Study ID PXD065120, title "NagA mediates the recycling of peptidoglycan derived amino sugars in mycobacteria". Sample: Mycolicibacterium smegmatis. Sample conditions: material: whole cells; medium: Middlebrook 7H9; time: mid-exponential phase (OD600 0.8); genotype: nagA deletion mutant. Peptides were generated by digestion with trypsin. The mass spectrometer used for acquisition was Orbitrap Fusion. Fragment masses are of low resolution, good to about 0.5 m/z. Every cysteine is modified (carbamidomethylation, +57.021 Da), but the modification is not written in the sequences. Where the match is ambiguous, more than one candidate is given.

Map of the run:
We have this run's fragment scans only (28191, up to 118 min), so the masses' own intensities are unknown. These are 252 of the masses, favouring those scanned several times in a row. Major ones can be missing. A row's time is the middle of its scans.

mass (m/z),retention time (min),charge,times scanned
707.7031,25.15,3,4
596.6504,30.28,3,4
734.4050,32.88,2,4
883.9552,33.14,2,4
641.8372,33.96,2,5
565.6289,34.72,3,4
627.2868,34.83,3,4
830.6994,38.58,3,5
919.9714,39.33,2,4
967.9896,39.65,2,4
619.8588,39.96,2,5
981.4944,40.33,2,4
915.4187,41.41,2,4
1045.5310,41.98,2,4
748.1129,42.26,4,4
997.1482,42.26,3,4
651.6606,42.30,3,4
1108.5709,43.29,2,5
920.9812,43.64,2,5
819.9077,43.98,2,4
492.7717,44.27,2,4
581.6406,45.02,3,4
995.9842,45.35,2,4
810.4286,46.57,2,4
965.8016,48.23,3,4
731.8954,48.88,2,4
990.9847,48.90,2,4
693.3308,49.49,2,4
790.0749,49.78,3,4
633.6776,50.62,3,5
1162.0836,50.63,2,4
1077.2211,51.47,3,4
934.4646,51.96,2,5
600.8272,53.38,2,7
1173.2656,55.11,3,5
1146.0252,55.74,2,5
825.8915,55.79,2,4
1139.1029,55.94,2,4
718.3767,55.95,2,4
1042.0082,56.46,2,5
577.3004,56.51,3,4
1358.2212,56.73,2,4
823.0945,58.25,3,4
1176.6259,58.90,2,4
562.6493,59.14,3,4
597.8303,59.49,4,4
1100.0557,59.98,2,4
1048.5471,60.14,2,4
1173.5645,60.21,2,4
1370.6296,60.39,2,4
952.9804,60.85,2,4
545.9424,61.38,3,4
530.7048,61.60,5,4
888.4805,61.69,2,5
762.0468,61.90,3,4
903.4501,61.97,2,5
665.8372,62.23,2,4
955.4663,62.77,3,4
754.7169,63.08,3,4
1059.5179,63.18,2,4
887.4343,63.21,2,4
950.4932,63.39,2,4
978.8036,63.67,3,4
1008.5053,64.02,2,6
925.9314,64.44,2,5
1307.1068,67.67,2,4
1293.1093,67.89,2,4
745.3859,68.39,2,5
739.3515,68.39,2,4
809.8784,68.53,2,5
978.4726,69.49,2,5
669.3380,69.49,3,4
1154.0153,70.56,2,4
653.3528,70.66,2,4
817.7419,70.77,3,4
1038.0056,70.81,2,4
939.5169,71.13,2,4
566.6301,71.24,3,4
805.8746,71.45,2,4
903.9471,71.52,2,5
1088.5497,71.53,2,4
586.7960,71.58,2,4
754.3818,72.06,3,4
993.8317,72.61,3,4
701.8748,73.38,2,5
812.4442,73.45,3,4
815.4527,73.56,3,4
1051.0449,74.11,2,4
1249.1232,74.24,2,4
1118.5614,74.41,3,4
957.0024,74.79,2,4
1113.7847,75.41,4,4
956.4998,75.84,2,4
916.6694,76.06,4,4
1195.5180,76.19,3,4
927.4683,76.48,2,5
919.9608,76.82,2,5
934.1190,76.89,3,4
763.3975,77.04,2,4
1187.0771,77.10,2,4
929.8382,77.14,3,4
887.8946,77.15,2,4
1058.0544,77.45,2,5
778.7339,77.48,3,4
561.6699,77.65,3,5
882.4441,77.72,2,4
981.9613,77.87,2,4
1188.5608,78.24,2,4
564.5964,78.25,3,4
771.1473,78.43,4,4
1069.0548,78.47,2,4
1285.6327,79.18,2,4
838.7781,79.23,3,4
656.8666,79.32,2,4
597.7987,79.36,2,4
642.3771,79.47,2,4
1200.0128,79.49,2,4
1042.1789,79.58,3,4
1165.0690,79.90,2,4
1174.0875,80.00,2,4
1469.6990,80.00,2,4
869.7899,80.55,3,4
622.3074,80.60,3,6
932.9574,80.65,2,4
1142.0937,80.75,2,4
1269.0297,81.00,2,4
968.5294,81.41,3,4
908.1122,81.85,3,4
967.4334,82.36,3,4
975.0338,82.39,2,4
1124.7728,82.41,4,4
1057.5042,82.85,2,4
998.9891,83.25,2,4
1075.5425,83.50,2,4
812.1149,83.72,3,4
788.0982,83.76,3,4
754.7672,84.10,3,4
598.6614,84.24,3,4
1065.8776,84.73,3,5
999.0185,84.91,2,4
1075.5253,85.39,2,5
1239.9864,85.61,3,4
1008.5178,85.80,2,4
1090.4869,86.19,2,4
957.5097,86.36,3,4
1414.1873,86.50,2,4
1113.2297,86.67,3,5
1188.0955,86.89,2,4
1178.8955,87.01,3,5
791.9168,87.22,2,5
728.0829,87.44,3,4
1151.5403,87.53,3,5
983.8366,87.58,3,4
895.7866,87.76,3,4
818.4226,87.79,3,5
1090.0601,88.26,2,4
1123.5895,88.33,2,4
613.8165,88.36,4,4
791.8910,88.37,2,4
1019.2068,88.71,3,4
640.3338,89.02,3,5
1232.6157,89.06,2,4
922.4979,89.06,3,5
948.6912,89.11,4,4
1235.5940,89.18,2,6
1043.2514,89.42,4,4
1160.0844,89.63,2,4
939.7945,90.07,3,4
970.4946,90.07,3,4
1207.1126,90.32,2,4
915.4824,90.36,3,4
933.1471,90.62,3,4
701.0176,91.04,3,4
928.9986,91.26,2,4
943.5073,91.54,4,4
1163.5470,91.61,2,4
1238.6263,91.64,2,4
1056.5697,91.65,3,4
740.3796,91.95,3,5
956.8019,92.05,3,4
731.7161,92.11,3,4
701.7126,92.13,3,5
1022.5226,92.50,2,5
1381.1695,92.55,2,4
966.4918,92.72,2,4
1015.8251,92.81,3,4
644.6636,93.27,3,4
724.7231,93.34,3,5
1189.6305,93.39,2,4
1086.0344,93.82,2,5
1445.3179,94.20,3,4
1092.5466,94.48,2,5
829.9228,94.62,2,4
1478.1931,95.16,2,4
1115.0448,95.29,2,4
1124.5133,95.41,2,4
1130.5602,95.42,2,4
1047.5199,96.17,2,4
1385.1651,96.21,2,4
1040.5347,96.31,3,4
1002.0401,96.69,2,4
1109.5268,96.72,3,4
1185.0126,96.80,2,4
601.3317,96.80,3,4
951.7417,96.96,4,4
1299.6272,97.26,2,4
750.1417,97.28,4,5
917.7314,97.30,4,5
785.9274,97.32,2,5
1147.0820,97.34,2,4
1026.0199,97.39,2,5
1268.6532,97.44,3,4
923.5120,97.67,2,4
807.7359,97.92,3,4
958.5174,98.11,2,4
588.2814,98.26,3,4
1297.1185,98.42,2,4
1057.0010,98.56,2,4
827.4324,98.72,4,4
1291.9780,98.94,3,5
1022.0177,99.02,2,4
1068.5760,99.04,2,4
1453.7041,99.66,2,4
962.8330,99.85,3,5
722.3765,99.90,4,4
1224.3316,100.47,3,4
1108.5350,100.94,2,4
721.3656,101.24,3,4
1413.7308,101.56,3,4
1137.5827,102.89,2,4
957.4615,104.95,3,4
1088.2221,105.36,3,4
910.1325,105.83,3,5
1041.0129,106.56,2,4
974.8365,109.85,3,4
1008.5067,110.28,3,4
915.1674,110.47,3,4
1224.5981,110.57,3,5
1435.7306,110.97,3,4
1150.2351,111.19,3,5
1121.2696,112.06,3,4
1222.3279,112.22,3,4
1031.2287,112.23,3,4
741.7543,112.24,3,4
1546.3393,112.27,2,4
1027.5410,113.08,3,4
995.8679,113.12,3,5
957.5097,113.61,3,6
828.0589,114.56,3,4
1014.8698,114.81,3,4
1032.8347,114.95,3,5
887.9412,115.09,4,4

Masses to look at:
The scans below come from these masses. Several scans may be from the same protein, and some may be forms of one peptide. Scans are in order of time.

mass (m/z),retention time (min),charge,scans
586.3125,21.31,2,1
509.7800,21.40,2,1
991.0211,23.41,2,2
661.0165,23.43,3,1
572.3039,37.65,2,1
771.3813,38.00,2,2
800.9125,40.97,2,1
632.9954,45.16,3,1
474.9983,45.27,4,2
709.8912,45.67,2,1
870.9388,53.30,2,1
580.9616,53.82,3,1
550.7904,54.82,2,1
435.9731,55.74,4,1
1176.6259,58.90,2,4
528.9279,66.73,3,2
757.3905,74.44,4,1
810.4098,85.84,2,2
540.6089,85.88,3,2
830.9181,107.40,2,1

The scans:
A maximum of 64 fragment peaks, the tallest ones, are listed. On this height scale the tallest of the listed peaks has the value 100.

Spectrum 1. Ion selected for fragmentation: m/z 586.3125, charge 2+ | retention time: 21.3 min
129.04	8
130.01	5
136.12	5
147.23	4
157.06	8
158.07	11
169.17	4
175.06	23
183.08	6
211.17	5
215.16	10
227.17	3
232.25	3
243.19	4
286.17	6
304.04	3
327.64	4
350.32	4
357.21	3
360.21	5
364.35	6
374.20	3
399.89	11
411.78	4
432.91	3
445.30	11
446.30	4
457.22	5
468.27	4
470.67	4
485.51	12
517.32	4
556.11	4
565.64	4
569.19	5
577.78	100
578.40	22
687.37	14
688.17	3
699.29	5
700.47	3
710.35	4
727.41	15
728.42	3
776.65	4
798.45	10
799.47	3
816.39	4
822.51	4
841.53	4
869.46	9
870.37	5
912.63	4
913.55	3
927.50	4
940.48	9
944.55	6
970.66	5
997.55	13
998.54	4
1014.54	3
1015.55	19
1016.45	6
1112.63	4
Sequences that fit:
  RAQELEAAAGR (0.99)
From: 2-amino-4-hydroxy-6-hydroxymethyldihydropteridine diphosphokinase (folK, I7FM76)
Fragment matches: 157.06 (y_1-H2O), 158.07 (y_1-NH3), 175.06 (y_1), 211.17 (b_2-NH3), 215.16 (y_2-NH3), 232.25 (y_2), 286.17 (y_3-NH3), 357.21 (y_4-NH3), 374.20 (y_4), 399.89 (b_7²⁺ or y_8-H2O²⁺), 445.30 (y_5), 446.30 (y_5 iso1), 457.22 (a_4), 468.27 (b_4-NH3), 577.78 (p-H2O²⁺), 687.37 (y_7), 710.35 (b_6-NH3), 727.41 (b_6), 728.42 (b_6 iso1), 798.45 (b_7), 816.39 (y_8), 841.53 (a_8), 869.46 (b_8), 870.37 (b_8 iso1), 927.50 (y_9-NH3), 940.48 (b_9), 944.55 (y_9), 997.55 (b_10), 1015.55 (y_10), 1016.45 (y_10 iso1)

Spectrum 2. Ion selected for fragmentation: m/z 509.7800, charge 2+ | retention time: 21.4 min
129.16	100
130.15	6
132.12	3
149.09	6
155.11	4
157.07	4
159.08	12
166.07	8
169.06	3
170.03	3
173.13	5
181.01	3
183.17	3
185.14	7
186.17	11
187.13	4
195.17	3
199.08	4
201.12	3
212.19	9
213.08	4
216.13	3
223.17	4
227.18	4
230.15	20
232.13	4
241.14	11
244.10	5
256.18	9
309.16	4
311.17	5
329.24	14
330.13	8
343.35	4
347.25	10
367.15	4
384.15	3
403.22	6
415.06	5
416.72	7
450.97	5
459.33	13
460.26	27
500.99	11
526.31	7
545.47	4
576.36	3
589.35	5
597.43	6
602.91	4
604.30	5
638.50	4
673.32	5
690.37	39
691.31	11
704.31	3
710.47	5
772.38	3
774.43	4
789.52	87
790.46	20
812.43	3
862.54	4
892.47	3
Sequences that fit:
  TKVDDIATR (0.99)
From: Transcriptional regulator (MSMEG_1745, A0QT79)
Fragment matches: 212.19 (b_2-H2O), 230.15 (b_2), 311.17 (b_3-H2O), 329.24 (b_3), 347.25 (y_3), 459.33 (y_8²⁺), 460.26 (y_4), 500.99 (p-H2O²⁺), 673.32 (y_6-NH3), 690.37 (y_6), 691.31 (y_6 iso1), 772.38 (y_7-NH3), 789.52 (y_7), 790.46 (y_7 iso1)

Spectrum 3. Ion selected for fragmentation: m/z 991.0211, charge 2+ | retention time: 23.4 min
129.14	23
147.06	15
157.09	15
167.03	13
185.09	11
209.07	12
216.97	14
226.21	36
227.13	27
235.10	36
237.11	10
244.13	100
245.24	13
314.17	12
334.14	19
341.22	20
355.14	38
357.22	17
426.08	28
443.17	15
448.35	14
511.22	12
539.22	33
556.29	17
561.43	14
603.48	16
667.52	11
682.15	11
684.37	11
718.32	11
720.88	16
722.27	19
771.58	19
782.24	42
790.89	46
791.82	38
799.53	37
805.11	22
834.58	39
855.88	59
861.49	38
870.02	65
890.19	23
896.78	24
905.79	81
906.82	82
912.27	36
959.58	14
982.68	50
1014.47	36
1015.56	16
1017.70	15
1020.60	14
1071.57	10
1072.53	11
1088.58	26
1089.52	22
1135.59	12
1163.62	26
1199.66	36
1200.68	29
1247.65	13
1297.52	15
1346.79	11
Sequences that fit:
  IAEETARNEGKPEQALPK (0.99)
From: Elongation factor Ts (tsf, A0QVB9)
Fragment matches: 129.14 (y_1-H2O), 147.06 (y_1), 157.09 (a_2), 167.03 (b_2-H2O), 185.09 (b_2), 226.21 (y_2-H2O), 244.13 (y_2), 314.17 (b_3), 357.22 (y_3), 443.17 (b_4), 556.29 (y_5), 771.58 (b_7), 782.24 (y_7), 834.58 (y_15²⁺), 1014.47 (b_9), 1015.56 (b_9 iso1), 1071.57 (b_10), 1199.66 (b_11), 1200.68 (b_11 iso1)

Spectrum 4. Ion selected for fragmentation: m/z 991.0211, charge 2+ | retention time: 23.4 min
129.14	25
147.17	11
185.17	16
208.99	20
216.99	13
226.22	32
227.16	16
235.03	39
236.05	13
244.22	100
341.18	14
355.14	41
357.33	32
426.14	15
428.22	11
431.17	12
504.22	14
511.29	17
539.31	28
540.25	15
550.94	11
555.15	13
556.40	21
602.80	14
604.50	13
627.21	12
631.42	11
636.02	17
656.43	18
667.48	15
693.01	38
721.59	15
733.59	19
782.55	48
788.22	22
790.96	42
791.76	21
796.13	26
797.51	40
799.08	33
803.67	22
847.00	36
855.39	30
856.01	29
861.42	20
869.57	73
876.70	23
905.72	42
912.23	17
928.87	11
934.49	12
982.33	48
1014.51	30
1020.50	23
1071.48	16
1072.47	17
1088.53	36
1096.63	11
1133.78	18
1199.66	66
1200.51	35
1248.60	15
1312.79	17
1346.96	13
The same precursor as scan 3 and at about the same time. Shared peaks include that scan's b_9, b_10, b_11, y_1, y_2, y_3, y_5 and y_7.
Sequences that fit:
  IAEETARNEGKPEQALPK (0.99)
From: Elongation factor Ts (tsf, A0QVB9)
Fragment matches: 129.14 (y_1-H2O), 147.17 (y_1), 185.17 (b_2), 226.22 (y_2-H2O), 244.22 (y_2), 357.33 (y_3), 428.22 (y_4), 556.40 (y_5), 667.48 (y_6-H2O), 782.55 (y_7), 869.57 (b_16²⁺), 934.49 (y_17²⁺), 982.33 (p-H2O²⁺), 1014.51 (b_9), 1071.48 (b_10), 1096.63 (y_10), 1199.66 (b_11), 1200.51 (b_11 iso1)

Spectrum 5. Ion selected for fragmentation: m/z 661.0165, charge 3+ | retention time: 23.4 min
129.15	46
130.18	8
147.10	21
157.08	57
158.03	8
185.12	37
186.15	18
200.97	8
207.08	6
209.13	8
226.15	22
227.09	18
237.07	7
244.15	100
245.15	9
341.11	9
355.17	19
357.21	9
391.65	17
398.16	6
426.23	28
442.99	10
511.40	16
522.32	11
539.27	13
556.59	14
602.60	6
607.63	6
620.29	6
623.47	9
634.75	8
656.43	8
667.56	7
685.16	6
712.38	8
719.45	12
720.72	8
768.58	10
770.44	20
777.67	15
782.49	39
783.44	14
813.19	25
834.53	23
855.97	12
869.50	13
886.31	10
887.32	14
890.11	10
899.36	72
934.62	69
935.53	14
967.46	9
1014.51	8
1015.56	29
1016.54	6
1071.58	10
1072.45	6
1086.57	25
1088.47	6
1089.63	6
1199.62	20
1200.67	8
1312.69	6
The same neutral mass as scan 3, in a different charge state and at about the same time. The peaks in common include scan 3's b_9, b_10, b_11, y_1, y_2, y_3, y_7 and y_15²⁺.
Sequences that fit:
  IAEETARNEGKPEQALPK (0.99)
From: Elongation factor Ts (tsf, A0QVB9)
Fragment matches: 129.15 (y_1-H2O), 147.10 (y_1), 157.08 (a_2), 185.12 (b_2), 226.15 (y_2-H2O), 244.15 (y_2), 357.21 (y_3), 391.65 (y_7²⁺), 623.47 (y_17³⁺), 719.45 (y_13²⁺), 768.58 (b_14-H2O²⁺), 777.67 (b_14²⁺), 782.49 (y_7), 783.44 (y_7 iso1), 813.19 (b_15²⁺), 834.53 (y_15²⁺), 869.50 (b_16²⁺), 890.11 (y_16-H2O²⁺), 899.36 (y_16²⁺), 934.62 (y_17²⁺), 967.46 (y_9), 1014.51 (b_9), 1071.58 (b_10), 1072.45 (b_10 iso1), 1199.62 (b_11), 1200.67 (b_11 iso1)

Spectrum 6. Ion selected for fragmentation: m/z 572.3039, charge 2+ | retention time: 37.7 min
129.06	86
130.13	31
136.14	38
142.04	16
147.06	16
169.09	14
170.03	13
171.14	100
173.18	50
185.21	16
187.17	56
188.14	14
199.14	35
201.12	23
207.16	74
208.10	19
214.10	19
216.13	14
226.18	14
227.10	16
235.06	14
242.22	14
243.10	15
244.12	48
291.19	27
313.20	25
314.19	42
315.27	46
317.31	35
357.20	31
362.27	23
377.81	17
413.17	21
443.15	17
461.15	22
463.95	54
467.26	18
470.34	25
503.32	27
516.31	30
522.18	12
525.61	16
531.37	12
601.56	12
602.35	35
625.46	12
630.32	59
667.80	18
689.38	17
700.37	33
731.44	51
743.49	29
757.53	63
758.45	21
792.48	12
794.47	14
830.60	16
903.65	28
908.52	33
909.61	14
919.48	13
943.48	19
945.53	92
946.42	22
Sequences that fit:
  VVDVEVADAAR (0.99)
From: Mitomycin antibiotics/polyketide fumonisin biosynthesis protein (MSMEG_1419, A0QSB4)
Fragment matches: 171.14 (a_2), 199.14 (b_2), 314.19 (b_3), 317.31 (y_3), 413.17 (b_4), 503.32 (y_5), 602.35 (y_6), 731.44 (y_7), 830.60 (y_8), 945.53 (y_9), 946.42 (y_9 iso1)

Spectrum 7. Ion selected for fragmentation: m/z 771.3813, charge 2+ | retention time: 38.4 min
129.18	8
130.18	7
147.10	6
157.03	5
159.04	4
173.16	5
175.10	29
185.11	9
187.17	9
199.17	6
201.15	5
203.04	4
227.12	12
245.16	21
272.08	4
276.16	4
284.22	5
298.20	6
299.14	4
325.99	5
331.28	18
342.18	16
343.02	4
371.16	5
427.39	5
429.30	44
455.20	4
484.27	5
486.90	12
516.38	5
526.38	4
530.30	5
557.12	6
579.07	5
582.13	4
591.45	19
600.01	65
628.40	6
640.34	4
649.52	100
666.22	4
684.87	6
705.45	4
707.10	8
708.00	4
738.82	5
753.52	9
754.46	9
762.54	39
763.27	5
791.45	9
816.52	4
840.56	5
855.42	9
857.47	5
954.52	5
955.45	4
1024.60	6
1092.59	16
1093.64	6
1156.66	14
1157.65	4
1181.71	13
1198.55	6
Sequences that fit:
  EDVPEDIVANERR (0.99)
From: Elongation factor Ts (tsf, A0QVB9)
Fragment matches: 157.03 (y_1-H2O), 175.10 (y_1), 227.12 (b_2-H2O), 245.16 (b_2), 331.28 (y_2), 429.30 (y_7²⁺), 486.90 (y_8²⁺), 600.01 (y_10²⁺), 628.40 (y_5-NH3), 649.52 (y_11²⁺), 707.10 (y_12²⁺), 762.54 (p-H2O²⁺), 840.56 (y_7-NH3), 857.47 (y_7), 954.52 (y_8-H2O), 1181.71 (y_10-NH3), 1198.55 (y_10)

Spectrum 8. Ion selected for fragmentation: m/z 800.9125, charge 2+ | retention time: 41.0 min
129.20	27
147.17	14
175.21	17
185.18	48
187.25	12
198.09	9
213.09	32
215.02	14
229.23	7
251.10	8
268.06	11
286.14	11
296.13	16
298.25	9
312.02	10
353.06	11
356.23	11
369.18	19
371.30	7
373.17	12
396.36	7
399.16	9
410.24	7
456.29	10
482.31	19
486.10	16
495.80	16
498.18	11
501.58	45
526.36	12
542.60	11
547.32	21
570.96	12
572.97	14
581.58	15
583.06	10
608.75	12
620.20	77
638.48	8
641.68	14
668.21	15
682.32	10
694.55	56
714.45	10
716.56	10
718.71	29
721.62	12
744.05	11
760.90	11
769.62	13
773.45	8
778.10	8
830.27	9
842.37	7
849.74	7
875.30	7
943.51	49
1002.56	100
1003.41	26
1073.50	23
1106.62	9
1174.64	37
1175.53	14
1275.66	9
Sequences that fit:
  IVLTTAPQDDTAAER (0.99)
From: Transcriptional regulator (MSMEG_1745, A0QT79)
Fragment matches: 175.21 (y_1), 185.18 (a_2), 213.09 (b_2), 298.25 (a_3), 410.24 (b_4-NH3), 501.58 (y_9²⁺), 547.32 (y_5), 638.48 (y_12²⁺), 1002.56 (y_9), 1003.41 (y_9 iso1), 1073.50 (y_10), 1174.64 (y_11), 1175.53 (y_11 iso1), 1275.66 (y_12)

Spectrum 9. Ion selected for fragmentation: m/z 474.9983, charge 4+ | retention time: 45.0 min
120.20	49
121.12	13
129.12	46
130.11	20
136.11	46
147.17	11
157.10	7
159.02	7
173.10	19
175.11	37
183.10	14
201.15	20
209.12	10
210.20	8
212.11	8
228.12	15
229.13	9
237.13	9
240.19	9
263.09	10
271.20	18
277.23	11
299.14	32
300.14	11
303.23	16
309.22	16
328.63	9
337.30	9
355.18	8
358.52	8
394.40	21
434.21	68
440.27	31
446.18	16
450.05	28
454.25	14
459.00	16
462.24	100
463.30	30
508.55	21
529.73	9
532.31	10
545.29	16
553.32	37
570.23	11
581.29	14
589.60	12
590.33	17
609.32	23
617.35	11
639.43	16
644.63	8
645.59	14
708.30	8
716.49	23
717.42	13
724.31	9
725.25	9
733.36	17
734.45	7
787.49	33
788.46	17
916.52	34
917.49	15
Sequences that fit:
  RAAYFDGTVEAYLHKR (0.99)
From: Elongation factor Ts (tsf, A0QVB9)
Fragment matches: 120.20 (immonium F), 129.12 (a_1), 136.11 (immonium Y), 157.10 (y_1-H2O), 175.11 (y_1), 228.12 (b_2), 271.20 (a_3), 277.23 (y_4²⁺), 299.14 (b_3), 303.23 (y_2), 394.40 (y_6²⁺), 434.21 (a_4), 440.27 (y_3), 459.00 (y_7²⁺), 462.24 (b_4), 463.30 (b_4 iso1), 508.55 (y_8²⁺), 553.32 (y_4), 581.29 (a_5 or y_15³⁺), 609.32 (b_5), 716.49 (y_5), 717.42 (y_5 iso1), 724.31 (b_6), 787.49 (y_6), 788.46 (y_6 iso1), 916.52 (y_7), 917.49 (y_7 iso1)

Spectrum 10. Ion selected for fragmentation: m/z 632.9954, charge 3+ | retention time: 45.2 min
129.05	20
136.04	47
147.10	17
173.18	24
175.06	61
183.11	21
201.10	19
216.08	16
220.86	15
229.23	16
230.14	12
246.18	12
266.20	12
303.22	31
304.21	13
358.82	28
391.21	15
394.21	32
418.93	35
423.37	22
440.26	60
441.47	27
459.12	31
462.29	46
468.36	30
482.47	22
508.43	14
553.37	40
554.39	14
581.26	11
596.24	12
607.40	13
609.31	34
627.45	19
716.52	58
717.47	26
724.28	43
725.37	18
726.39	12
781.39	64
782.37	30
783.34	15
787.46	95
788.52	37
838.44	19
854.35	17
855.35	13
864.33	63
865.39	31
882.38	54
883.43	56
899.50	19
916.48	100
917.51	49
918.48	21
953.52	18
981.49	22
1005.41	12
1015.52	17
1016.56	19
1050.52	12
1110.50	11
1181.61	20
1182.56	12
Same neutral mass as scan 9, at another charge and at about the same time. Shared peaks include scan 9's y_2, y_3, y_4, y_5, y_6, y_6²⁺, y_7 and y_8²⁺.
Sequences that fit:
  RAAYFDGTVEAYLHKR (0.99)
From: Elongation factor Ts (tsf, A0QVB9)
Fragment matches: 129.05 (a_1), 136.04 (immonium Y), 175.06 (y_1), 220.86 (y_3²⁺), 303.22 (y_2), 358.82 (y_5²⁺), 391.21 (b_7²⁺), 394.21 (y_6²⁺), 440.26 (y_3), 462.29 (b_4), 482.47 (b_9-H2O²⁺), 508.43 (y_8²⁺), 553.37 (y_4), 554.39 (y_4 iso1), 581.26 (y_15³⁺ or a_5), 609.31 (b_5), 716.52 (y_5), 717.47 (y_5 iso1), 724.28 (b_6), 725.37 (b_6 iso1), 781.39 (b_7), 782.37 (b_7 iso1), 787.46 (y_6), 788.52 (y_6 iso1), 882.38 (b_8), 899.50 (y_7-NH3), 916.48 (y_7), 917.51 (y_7 iso1), 981.49 (b_9), 1015.52 (y_8), 1110.50 (b_10), 1181.61 (b_11), 1182.56 (b_11 iso1)

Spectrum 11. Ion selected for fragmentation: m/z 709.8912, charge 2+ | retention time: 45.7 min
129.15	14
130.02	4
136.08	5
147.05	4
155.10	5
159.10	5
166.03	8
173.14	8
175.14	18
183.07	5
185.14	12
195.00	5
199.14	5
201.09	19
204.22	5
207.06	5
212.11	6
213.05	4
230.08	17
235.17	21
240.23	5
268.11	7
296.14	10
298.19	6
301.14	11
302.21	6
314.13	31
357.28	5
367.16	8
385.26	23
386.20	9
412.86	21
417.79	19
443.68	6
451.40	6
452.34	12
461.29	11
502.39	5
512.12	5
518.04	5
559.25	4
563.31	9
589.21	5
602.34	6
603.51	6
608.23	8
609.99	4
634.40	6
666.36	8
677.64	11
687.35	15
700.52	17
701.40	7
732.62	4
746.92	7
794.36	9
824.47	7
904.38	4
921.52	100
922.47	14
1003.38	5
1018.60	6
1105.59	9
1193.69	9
Sequences that fit:
  EALALPHGAEAAIR (0.99)
From: Transcriptional regulator (MSMEG_0091, A0QNL9)
Fragment matches: 173.14 (a_2), 175.14 (y_1), 183.07 (b_2-H2O), 201.09 (b_2), 296.14 (b_3-H2O), 314.13 (b_3), 357.28 (a_4), 367.16 (b_4-H2O), 385.26 (b_4), 412.86 (y_8²⁺), 452.34 (y_9-H2O²⁺), 461.29 (y_9²⁺), 559.25 (y_5), 609.99 (y_12²⁺), 687.35 (y_7), 824.47 (y_8), 904.38 (y_9-NH3), 921.52 (y_9), 922.47 (y_9 iso1), 1105.59 (y_11)

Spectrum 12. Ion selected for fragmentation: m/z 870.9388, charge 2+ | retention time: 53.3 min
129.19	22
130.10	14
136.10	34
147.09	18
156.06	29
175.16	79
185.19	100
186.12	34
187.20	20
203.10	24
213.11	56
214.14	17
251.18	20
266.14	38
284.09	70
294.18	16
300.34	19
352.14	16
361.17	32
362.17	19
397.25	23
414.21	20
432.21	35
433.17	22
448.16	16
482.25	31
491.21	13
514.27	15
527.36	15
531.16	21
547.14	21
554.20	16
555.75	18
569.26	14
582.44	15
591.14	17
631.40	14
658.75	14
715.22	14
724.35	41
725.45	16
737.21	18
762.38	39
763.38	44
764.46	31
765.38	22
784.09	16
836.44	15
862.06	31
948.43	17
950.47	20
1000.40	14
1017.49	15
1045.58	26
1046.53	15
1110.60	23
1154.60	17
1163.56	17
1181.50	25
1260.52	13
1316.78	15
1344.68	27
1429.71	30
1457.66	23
Relative to scan 9, this peptide measures about 156.10 Da lighter. Recurring here: that scan's b_6. Moved by the same mass: scan 9's y_2 to 147.09 (y_1 here), y_3 to 284.09 (y_2 here), y_4 to 397.25 (y_3 here), y_6 to 631.40 (y_5 here).
Sequences that fit:
  RAAYFDGTVEAYLHK (0.99)
From: Elongation factor Ts (tsf, A0QVB9)
Fragment matches: 129.19 (a_1 or y_1-H2O), 136.10 (immonium Y), 147.09 (y_1), 266.14 (y_2-H2O), 284.09 (y_2), 397.25 (y_3), 591.14 (b_5-H2O or b_11²⁺), 631.40 (y_5), 724.35 (b_6), 725.45 (b_6 iso1), 763.38 (b_7-H2O), 862.06 (p-H2O²⁺), 1017.49 (y_9), 1110.60 (b_10), 1163.56 (b_11-H2O), 1181.50 (b_11), 1344.68 (b_12), 1457.66 (b_13)

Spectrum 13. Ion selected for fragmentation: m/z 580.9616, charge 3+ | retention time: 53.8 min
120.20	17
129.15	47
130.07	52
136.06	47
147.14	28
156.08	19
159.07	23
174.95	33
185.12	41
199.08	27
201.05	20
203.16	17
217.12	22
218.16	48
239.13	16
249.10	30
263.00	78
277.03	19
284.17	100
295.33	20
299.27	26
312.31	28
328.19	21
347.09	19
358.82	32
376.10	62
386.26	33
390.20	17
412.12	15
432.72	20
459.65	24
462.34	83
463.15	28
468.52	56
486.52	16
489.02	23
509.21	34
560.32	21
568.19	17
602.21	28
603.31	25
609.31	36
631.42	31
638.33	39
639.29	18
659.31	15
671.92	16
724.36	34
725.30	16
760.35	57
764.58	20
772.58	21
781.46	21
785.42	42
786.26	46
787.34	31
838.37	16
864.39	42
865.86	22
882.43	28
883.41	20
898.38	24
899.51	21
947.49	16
Same neutral mass as scan 12, in a different charge state. The peaks in common include that scan's b_6, y_1, y_2 and y_5.
Sequences that fit:
  RAAYFDGTVEAYLHK (0.99)
From: Elongation factor Ts (tsf, A0QVB9)
Fragment matches: 120.20 (immonium F), 129.15 (a_1 or y_1-H2O), 136.06 (immonium Y), 147.14 (y_1), 284.17 (y_2), 299.27 (b_3), 432.72 (b_8-H2O²⁺), 462.34 (b_4), 463.15 (b_4 iso1), 509.21 (y_9²⁺), 560.32 (y_4), 609.31 (b_5), 631.42 (y_5), 724.36 (b_6), 725.30 (b_6 iso1), 760.35 (y_6), 781.46 (b_7), 882.43 (b_8)

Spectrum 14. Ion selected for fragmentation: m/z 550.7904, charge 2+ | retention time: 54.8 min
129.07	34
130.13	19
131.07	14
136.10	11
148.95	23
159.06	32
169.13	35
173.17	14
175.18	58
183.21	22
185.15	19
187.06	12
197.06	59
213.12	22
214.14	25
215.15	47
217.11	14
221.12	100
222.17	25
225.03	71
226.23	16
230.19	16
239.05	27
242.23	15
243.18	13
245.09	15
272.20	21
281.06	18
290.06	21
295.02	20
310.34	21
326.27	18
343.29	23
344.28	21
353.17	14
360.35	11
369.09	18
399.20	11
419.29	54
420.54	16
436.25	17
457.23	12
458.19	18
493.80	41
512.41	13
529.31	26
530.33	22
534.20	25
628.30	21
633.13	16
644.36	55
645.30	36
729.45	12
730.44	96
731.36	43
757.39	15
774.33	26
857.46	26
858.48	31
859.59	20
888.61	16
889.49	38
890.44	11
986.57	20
Sequences that fit:
  FPVLPAADDR (0.99)
From: Mitomycin antibiotics/polyketide fumonisin biosynthesis protein (MSMEG_1419, A0QSB4)
Fragment matches: 175.18 (y_1), 217.11 (a_2), 245.09 (b_2), 272.20 (y_2-H2O), 290.06 (y_2), 326.27 (b_3-H2O), 457.23 (b_4), 458.19 (y_4-H2O), 644.36 (y_6), 757.39 (y_7)

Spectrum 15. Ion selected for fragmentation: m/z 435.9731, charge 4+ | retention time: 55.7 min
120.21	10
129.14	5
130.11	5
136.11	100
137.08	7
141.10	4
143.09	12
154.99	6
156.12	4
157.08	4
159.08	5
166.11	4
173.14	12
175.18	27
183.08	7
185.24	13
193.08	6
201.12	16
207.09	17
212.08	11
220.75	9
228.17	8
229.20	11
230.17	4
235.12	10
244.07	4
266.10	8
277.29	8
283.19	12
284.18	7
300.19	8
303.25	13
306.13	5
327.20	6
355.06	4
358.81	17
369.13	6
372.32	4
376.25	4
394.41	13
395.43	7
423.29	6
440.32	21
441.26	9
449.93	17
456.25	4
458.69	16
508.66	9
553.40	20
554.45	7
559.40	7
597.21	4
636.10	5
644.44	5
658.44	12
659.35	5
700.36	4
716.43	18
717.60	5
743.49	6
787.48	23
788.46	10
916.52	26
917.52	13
Against scan 9, the neutral mass is about 156.10 Da lighter. Shared peaks include scan 9's y_4, y_4²⁺, y_5, y_6, y_6²⁺, y_7, y_7²⁺ and y_8²⁺. Shifted by that mass: that scan's b_3 to 143.09 (b_2 here), b_4 to 306.13 (b_3 here).
Sequences that fit:
  AAYFDGTVEAYLHKR (0.99)
From: Elongation factor Ts (tsf, A0QVB9)
Fragment matches: 120.21 (immonium F), 136.11 (immonium Y), 143.09 (b_2), 175.18 (y_1), 220.75 (y_3²⁺), 277.29 (y_4²⁺), 303.25 (y_2), 306.13 (b_3), 358.81 (y_5²⁺), 394.41 (y_6²⁺), 423.29 (y_3-NH3), 440.32 (y_3), 449.93 (y_7-H2O²⁺), 458.69 (y_7²⁺), 508.66 (y_8²⁺), 553.40 (y_4), 554.45 (y_4 iso1), 716.43 (y_5), 717.60 (y_5 iso1), 787.48 (y_6), 788.46 (y_6 iso1), 916.52 (y_7), 917.52 (y_7 iso1)

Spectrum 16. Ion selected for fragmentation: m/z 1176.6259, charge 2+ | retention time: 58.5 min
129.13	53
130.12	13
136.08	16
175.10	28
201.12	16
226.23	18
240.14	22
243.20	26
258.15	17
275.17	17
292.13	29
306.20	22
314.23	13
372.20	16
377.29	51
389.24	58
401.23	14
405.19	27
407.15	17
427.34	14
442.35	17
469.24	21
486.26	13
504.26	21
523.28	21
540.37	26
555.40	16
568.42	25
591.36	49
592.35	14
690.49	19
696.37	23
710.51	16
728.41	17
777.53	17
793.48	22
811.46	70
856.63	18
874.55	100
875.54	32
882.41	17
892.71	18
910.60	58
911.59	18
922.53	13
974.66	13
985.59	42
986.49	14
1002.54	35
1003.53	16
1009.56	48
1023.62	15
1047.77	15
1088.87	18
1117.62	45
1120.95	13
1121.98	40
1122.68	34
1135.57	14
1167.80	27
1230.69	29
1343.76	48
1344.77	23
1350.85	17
Sequences that fit:
  VTGFYKDVVLLDQPSVSDNKK (0.99)
From: Elongation factor Ts (tsf, A0QVB9)
Fragment matches: 129.13 (y_1-H2O), 136.08 (immonium Y), 201.12 (b_2), 240.14 (b_3-H2O), 258.15 (b_3), 275.17 (y_2), 372.20 (y_3-NH3), 377.29 (a_4), 389.24 (y_3), 405.19 (b_4), 504.26 (y_4), 540.37 (a_5), 568.42 (b_5), 591.36 (y_5), 592.35 (y_5 iso1), 690.49 (y_6), 696.37 (b_6), 777.53 (y_7), 793.48 (b_7-H2O), 811.46 (b_7), 874.55 (y_8), 875.54 (y_8 iso1), 910.60 (b_8), 911.59 (b_8 iso1), 974.66 (y_17²⁺), 985.59 (y_9-NH3), 986.49 (y_9-NH3 iso1), 1002.54 (y_9), 1003.53 (y_9 iso1), 1009.56 (b_9), 1117.62 (y_10), 1122.68 (b_10), 1167.80 (p-H2O²⁺), 1230.69 (y_11), 1343.76 (y_12), 1344.77 (y_12 iso1), 1350.85 (b_12)

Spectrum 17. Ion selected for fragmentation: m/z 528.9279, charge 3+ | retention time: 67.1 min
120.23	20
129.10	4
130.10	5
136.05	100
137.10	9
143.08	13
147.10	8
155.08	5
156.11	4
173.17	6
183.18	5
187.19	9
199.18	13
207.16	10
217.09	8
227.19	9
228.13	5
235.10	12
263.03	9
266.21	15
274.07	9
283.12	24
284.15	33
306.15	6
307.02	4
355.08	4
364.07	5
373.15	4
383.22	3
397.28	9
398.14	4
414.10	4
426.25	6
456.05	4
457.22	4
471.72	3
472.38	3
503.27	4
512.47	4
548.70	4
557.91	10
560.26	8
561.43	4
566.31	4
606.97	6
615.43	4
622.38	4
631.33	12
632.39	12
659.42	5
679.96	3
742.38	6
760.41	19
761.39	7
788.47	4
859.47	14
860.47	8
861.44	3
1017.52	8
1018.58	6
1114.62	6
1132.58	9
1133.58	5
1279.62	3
Against scan 13, the neutral mass is about 156.10 Da lighter. The peaks in common include that scan's y_1, y_2, y_4, y_5 and y_6. Shifted by that mass: that scan's b_3 to 143.08 (b_2 here), b_4 to 306.15 (b_3 here).
Sequences that fit:
  AAYFDGTVEAYLHK (0.99)
From: Elongation factor Ts (tsf, A0QVB9)
Fragment matches: 120.23 (immonium F), 129.10 (y_1-H2O), 130.10 (y_1-NH3), 136.05 (immonium Y), 143.08 (b_2), 147.10 (y_1), 199.18 (y_3²⁺), 227.19 (b_4²⁺), 266.21 (y_2-H2O), 284.15 (y_2), 306.15 (b_3), 397.28 (y_3), 471.72 (y_8-H2O²⁺), 557.91 (y_10-H2O²⁺), 560.26 (y_4), 631.33 (y_5), 742.38 (y_6-H2O), 760.41 (y_6), 761.39 (y_6 iso1), 859.47 (y_7), 860.47 (y_7 iso1), 1017.52 (y_9), 1018.58 (y_9 iso1), 1132.58 (y_10), 1133.58 (y_10 iso1), 1279.62 (y_11)

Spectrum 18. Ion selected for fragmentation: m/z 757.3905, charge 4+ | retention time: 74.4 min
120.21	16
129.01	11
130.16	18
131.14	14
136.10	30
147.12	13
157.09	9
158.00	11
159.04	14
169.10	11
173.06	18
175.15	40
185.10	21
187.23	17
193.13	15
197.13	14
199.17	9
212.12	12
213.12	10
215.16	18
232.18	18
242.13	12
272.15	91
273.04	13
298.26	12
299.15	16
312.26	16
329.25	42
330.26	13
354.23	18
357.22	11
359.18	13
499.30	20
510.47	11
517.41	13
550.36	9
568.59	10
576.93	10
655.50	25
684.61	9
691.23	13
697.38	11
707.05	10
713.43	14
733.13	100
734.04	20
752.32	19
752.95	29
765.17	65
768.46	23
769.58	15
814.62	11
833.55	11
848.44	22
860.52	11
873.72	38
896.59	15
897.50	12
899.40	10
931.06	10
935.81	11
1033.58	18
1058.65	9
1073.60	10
Sequences that fit:
  AEQATAAYDELAERITHGAQAQRVTLGR (0.65)
From: DNA-binding HTH domain containing protein, putative (MSMEG_1901, A0QTM9), if the peptide is right
Fragment matches: 136.10 (immonium Y), 157.09 (y_1-H2O), 173.06 (a_2 or y_3²⁺), 175.15 (y_1), 232.18 (y_2), 329.25 (b_3)

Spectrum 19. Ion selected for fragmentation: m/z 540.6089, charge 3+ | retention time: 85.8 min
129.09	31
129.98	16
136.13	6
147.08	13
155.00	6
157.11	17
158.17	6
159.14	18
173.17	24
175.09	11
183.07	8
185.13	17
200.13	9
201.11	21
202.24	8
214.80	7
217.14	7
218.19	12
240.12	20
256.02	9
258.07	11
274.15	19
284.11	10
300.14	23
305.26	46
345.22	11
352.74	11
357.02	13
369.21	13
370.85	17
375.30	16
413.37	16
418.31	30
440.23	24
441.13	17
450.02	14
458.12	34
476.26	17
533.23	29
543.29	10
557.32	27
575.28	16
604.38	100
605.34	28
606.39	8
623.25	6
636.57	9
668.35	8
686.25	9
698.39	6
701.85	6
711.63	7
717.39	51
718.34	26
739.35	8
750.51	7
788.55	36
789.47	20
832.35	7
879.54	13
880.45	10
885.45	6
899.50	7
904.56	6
Sequences that fit:
  TGDTTVEQAIADLSAK (0.99)
From: Elongation factor Ts (tsf, A0QVB9)
Fragment matches: 129.09 (y_1-H2O), 147.08 (y_1), 159.14 (b_2), 200.13 (y_2-H2O), 218.19 (y_2), 274.15 (b_3), 305.26 (y_3), 375.30 (b_4), 418.31 (y_4), 476.26 (b_5), 533.23 (y_5), 557.32 (b_6-H2O), 575.28 (b_6), 604.38 (y_6), 605.34 (y_6 iso1), 623.25 (y_12²⁺), 701.85 (b_14²⁺), 717.39 (y_7), 718.34 (y_7 iso1), 788.55 (y_8), 789.47 (y_8 iso1), 832.35 (b_8), 885.45 (b_9-H2O), 899.50 (y_9-NH3)

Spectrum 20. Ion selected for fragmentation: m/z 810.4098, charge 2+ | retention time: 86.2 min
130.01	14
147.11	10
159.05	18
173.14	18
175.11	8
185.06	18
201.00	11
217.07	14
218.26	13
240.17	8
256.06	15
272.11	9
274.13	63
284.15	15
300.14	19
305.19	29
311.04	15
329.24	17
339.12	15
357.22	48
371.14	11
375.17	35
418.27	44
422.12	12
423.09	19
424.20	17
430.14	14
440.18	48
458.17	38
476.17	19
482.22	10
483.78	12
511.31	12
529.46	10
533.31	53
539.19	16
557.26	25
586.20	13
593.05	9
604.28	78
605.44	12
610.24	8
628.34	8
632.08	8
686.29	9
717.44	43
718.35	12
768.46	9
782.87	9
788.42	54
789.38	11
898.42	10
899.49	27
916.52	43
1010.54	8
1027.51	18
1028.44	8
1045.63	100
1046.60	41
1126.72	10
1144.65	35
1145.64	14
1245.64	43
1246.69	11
Same neutral mass as scan 19, in a different charge state and at about the same time. The peaks in common include scan 19's b_5, y_1, y_3, y_4, y_5, y_6, y_7 and y_8.
Sequences that fit:
  TGDTTVEQAIADLSAK (0.99)
From: Elongation factor Ts (tsf, A0QVB9)
Fragment matches: 130.01 (y_1-NH3), 147.11 (y_1), 159.05 (b_2), 256.06 (b_3-H2O), 274.13 (b_3), 305.19 (y_3), 357.22 (b_4-H2O), 375.17 (b_4), 418.27 (y_4), 458.17 (b_5-H2O), 476.17 (b_5), 533.31 (y_5), 557.26 (b_6-H2O), 604.28 (y_6), 605.44 (y_6 iso1), 686.29 (b_7-H2O), 717.44 (y_7), 718.35 (y_7 iso1), 788.42 (y_8), 789.38 (y_8 iso1), 899.49 (y_9-NH3), 916.52 (y_9), 1027.51 (y_10-H2O), 1045.63 (y_10), 1046.60 (y_10 iso1), 1144.65 (y_11), 1145.64 (y_11 iso1), 1245.64 (y_12), 1246.69 (y_12 iso1)

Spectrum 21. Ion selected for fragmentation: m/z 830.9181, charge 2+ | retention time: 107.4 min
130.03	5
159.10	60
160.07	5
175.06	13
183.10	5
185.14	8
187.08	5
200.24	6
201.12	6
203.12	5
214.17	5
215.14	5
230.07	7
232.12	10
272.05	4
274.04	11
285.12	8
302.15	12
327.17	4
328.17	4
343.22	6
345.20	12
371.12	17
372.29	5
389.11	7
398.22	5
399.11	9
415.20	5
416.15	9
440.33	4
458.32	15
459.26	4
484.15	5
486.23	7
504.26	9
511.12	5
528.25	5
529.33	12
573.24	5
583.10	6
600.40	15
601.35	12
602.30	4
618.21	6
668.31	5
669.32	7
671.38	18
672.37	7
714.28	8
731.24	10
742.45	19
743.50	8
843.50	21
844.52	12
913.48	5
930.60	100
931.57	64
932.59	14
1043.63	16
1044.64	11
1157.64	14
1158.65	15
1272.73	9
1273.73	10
Sequences that fit:
  DSWDNISTAAAALLGR (0.99)
From: Putative oxydoreductase (MSMEG4539, A4ZHT4)
Fragment matches: 159.10 (immonium W), 175.06 (y_1 or a_2), 185.14 (b_2-H2O), 203.12 (b_2), 214.17 (y_2-H2O), 215.14 (y_2-NH3), 232.12 (y_2), 327.17 (y_3-H2O), 328.17 (y_3-NH3), 345.20 (y_3), 371.12 (b_3-H2O), 372.29 (b_3-H2O iso1), 389.11 (b_3), 440.33 (y_4-H2O), 458.32 (y_4), 459.26 (y_4 iso1), 486.23 (b_4-H2O), 504.26 (b_4), 529.33 (y_5), 600.40 (y_6), 618.21 (b_5), 671.38 (y_7), 672.37 (y_7 iso1), 714.28 (b_6-NH3), 731.24 (b_6), 742.45 (y_8), 743.50 (y_8 iso1), 843.50 (y_9), 844.52 (y_9 iso1), 913.48 (y_10-NH3), 930.60 (y_10), 931.57 (y_10 iso1), 1043.63 (y_11), 1044.64 (y_11 iso1), 1157.64 (y_12), 1272.73 (y_13)

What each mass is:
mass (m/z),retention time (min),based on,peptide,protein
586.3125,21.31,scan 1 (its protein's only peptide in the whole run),RAQELEAAAGR,folK (rests on one peptide)
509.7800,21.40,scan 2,TKVDDIATR,Transcriptional regulator (A0QT79)
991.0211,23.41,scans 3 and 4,IAEETARNEGKPEQALPK,tsf
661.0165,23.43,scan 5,IAEETARNEGKPEQALPK,tsf
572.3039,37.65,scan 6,VVDVEVADAAR,Mitomycin antibiotics/polyketide fumonisin biosynthesis protein (A0QSB4)
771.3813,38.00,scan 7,EDVPEDIVANERR,tsf
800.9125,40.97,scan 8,IVLTTAPQDDTAAER,Transcriptional regulator (A0QT79)
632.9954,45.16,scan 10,RAAYFDGTVEAYLHKR,tsf
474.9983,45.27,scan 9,RAAYFDGTVEAYLHKR,tsf
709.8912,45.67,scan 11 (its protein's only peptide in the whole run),EALALPHGAEAAIR,Transcriptional regulator (A0QNL9) (rests on one peptide)
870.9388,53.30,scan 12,RAAYFDGTVEAYLHK,tsf
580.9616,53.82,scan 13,RAAYFDGTVEAYLHK,tsf
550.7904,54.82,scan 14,FPVLPAADDR,Mitomycin antibiotics/polyketide fumonisin biosynthesis protein (A0QSB4)
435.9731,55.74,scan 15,AAYFDGTVEAYLHKR,tsf
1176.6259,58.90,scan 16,VTGFYKDVVLLDQPSVSDNKK,tsf
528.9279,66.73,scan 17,AAYFDGTVEAYLHK,tsf
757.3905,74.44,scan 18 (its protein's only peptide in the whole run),AEQATAAYDELAERITHGAQAQRVTLGR (uncertain),"DNA-binding HTH domain containing protein, putative (A0QTM9), if the peptide is right (rests on one peptide)"
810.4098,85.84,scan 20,TGDTTVEQAIADLSAK,tsf
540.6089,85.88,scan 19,TGDTTVEQAIADLSAK,tsf
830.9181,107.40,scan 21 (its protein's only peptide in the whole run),DSWDNISTAAAALLGR,Putative oxydoreductase (A4ZHT4) (rests on one peptide)

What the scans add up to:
- Scans 2 and 8: 2 peptides of Transcriptional regulator (MSMEG_1745, A0QT79). These scans cover residues 38-46 and 115-129 of its 204 residues.
- Scans 3, 4, 5, 7, 9, 10, 12, 13, 15, 16, 17, 19 and 20: 8 peptides of Elongation factor Ts (tsf, A0QVB9). These scans cover residues 112-127, 136-151, 195-225 and 231-251 of its 275 residues.
- Scans 6 and 14: 2 peptides of Mitomycin antibiotics/polyketide fumonisin biosynthesis protein (MSMEG_1419, A0QSB4). These scans cover residues 16-26 and 92-101 of its 236 residues.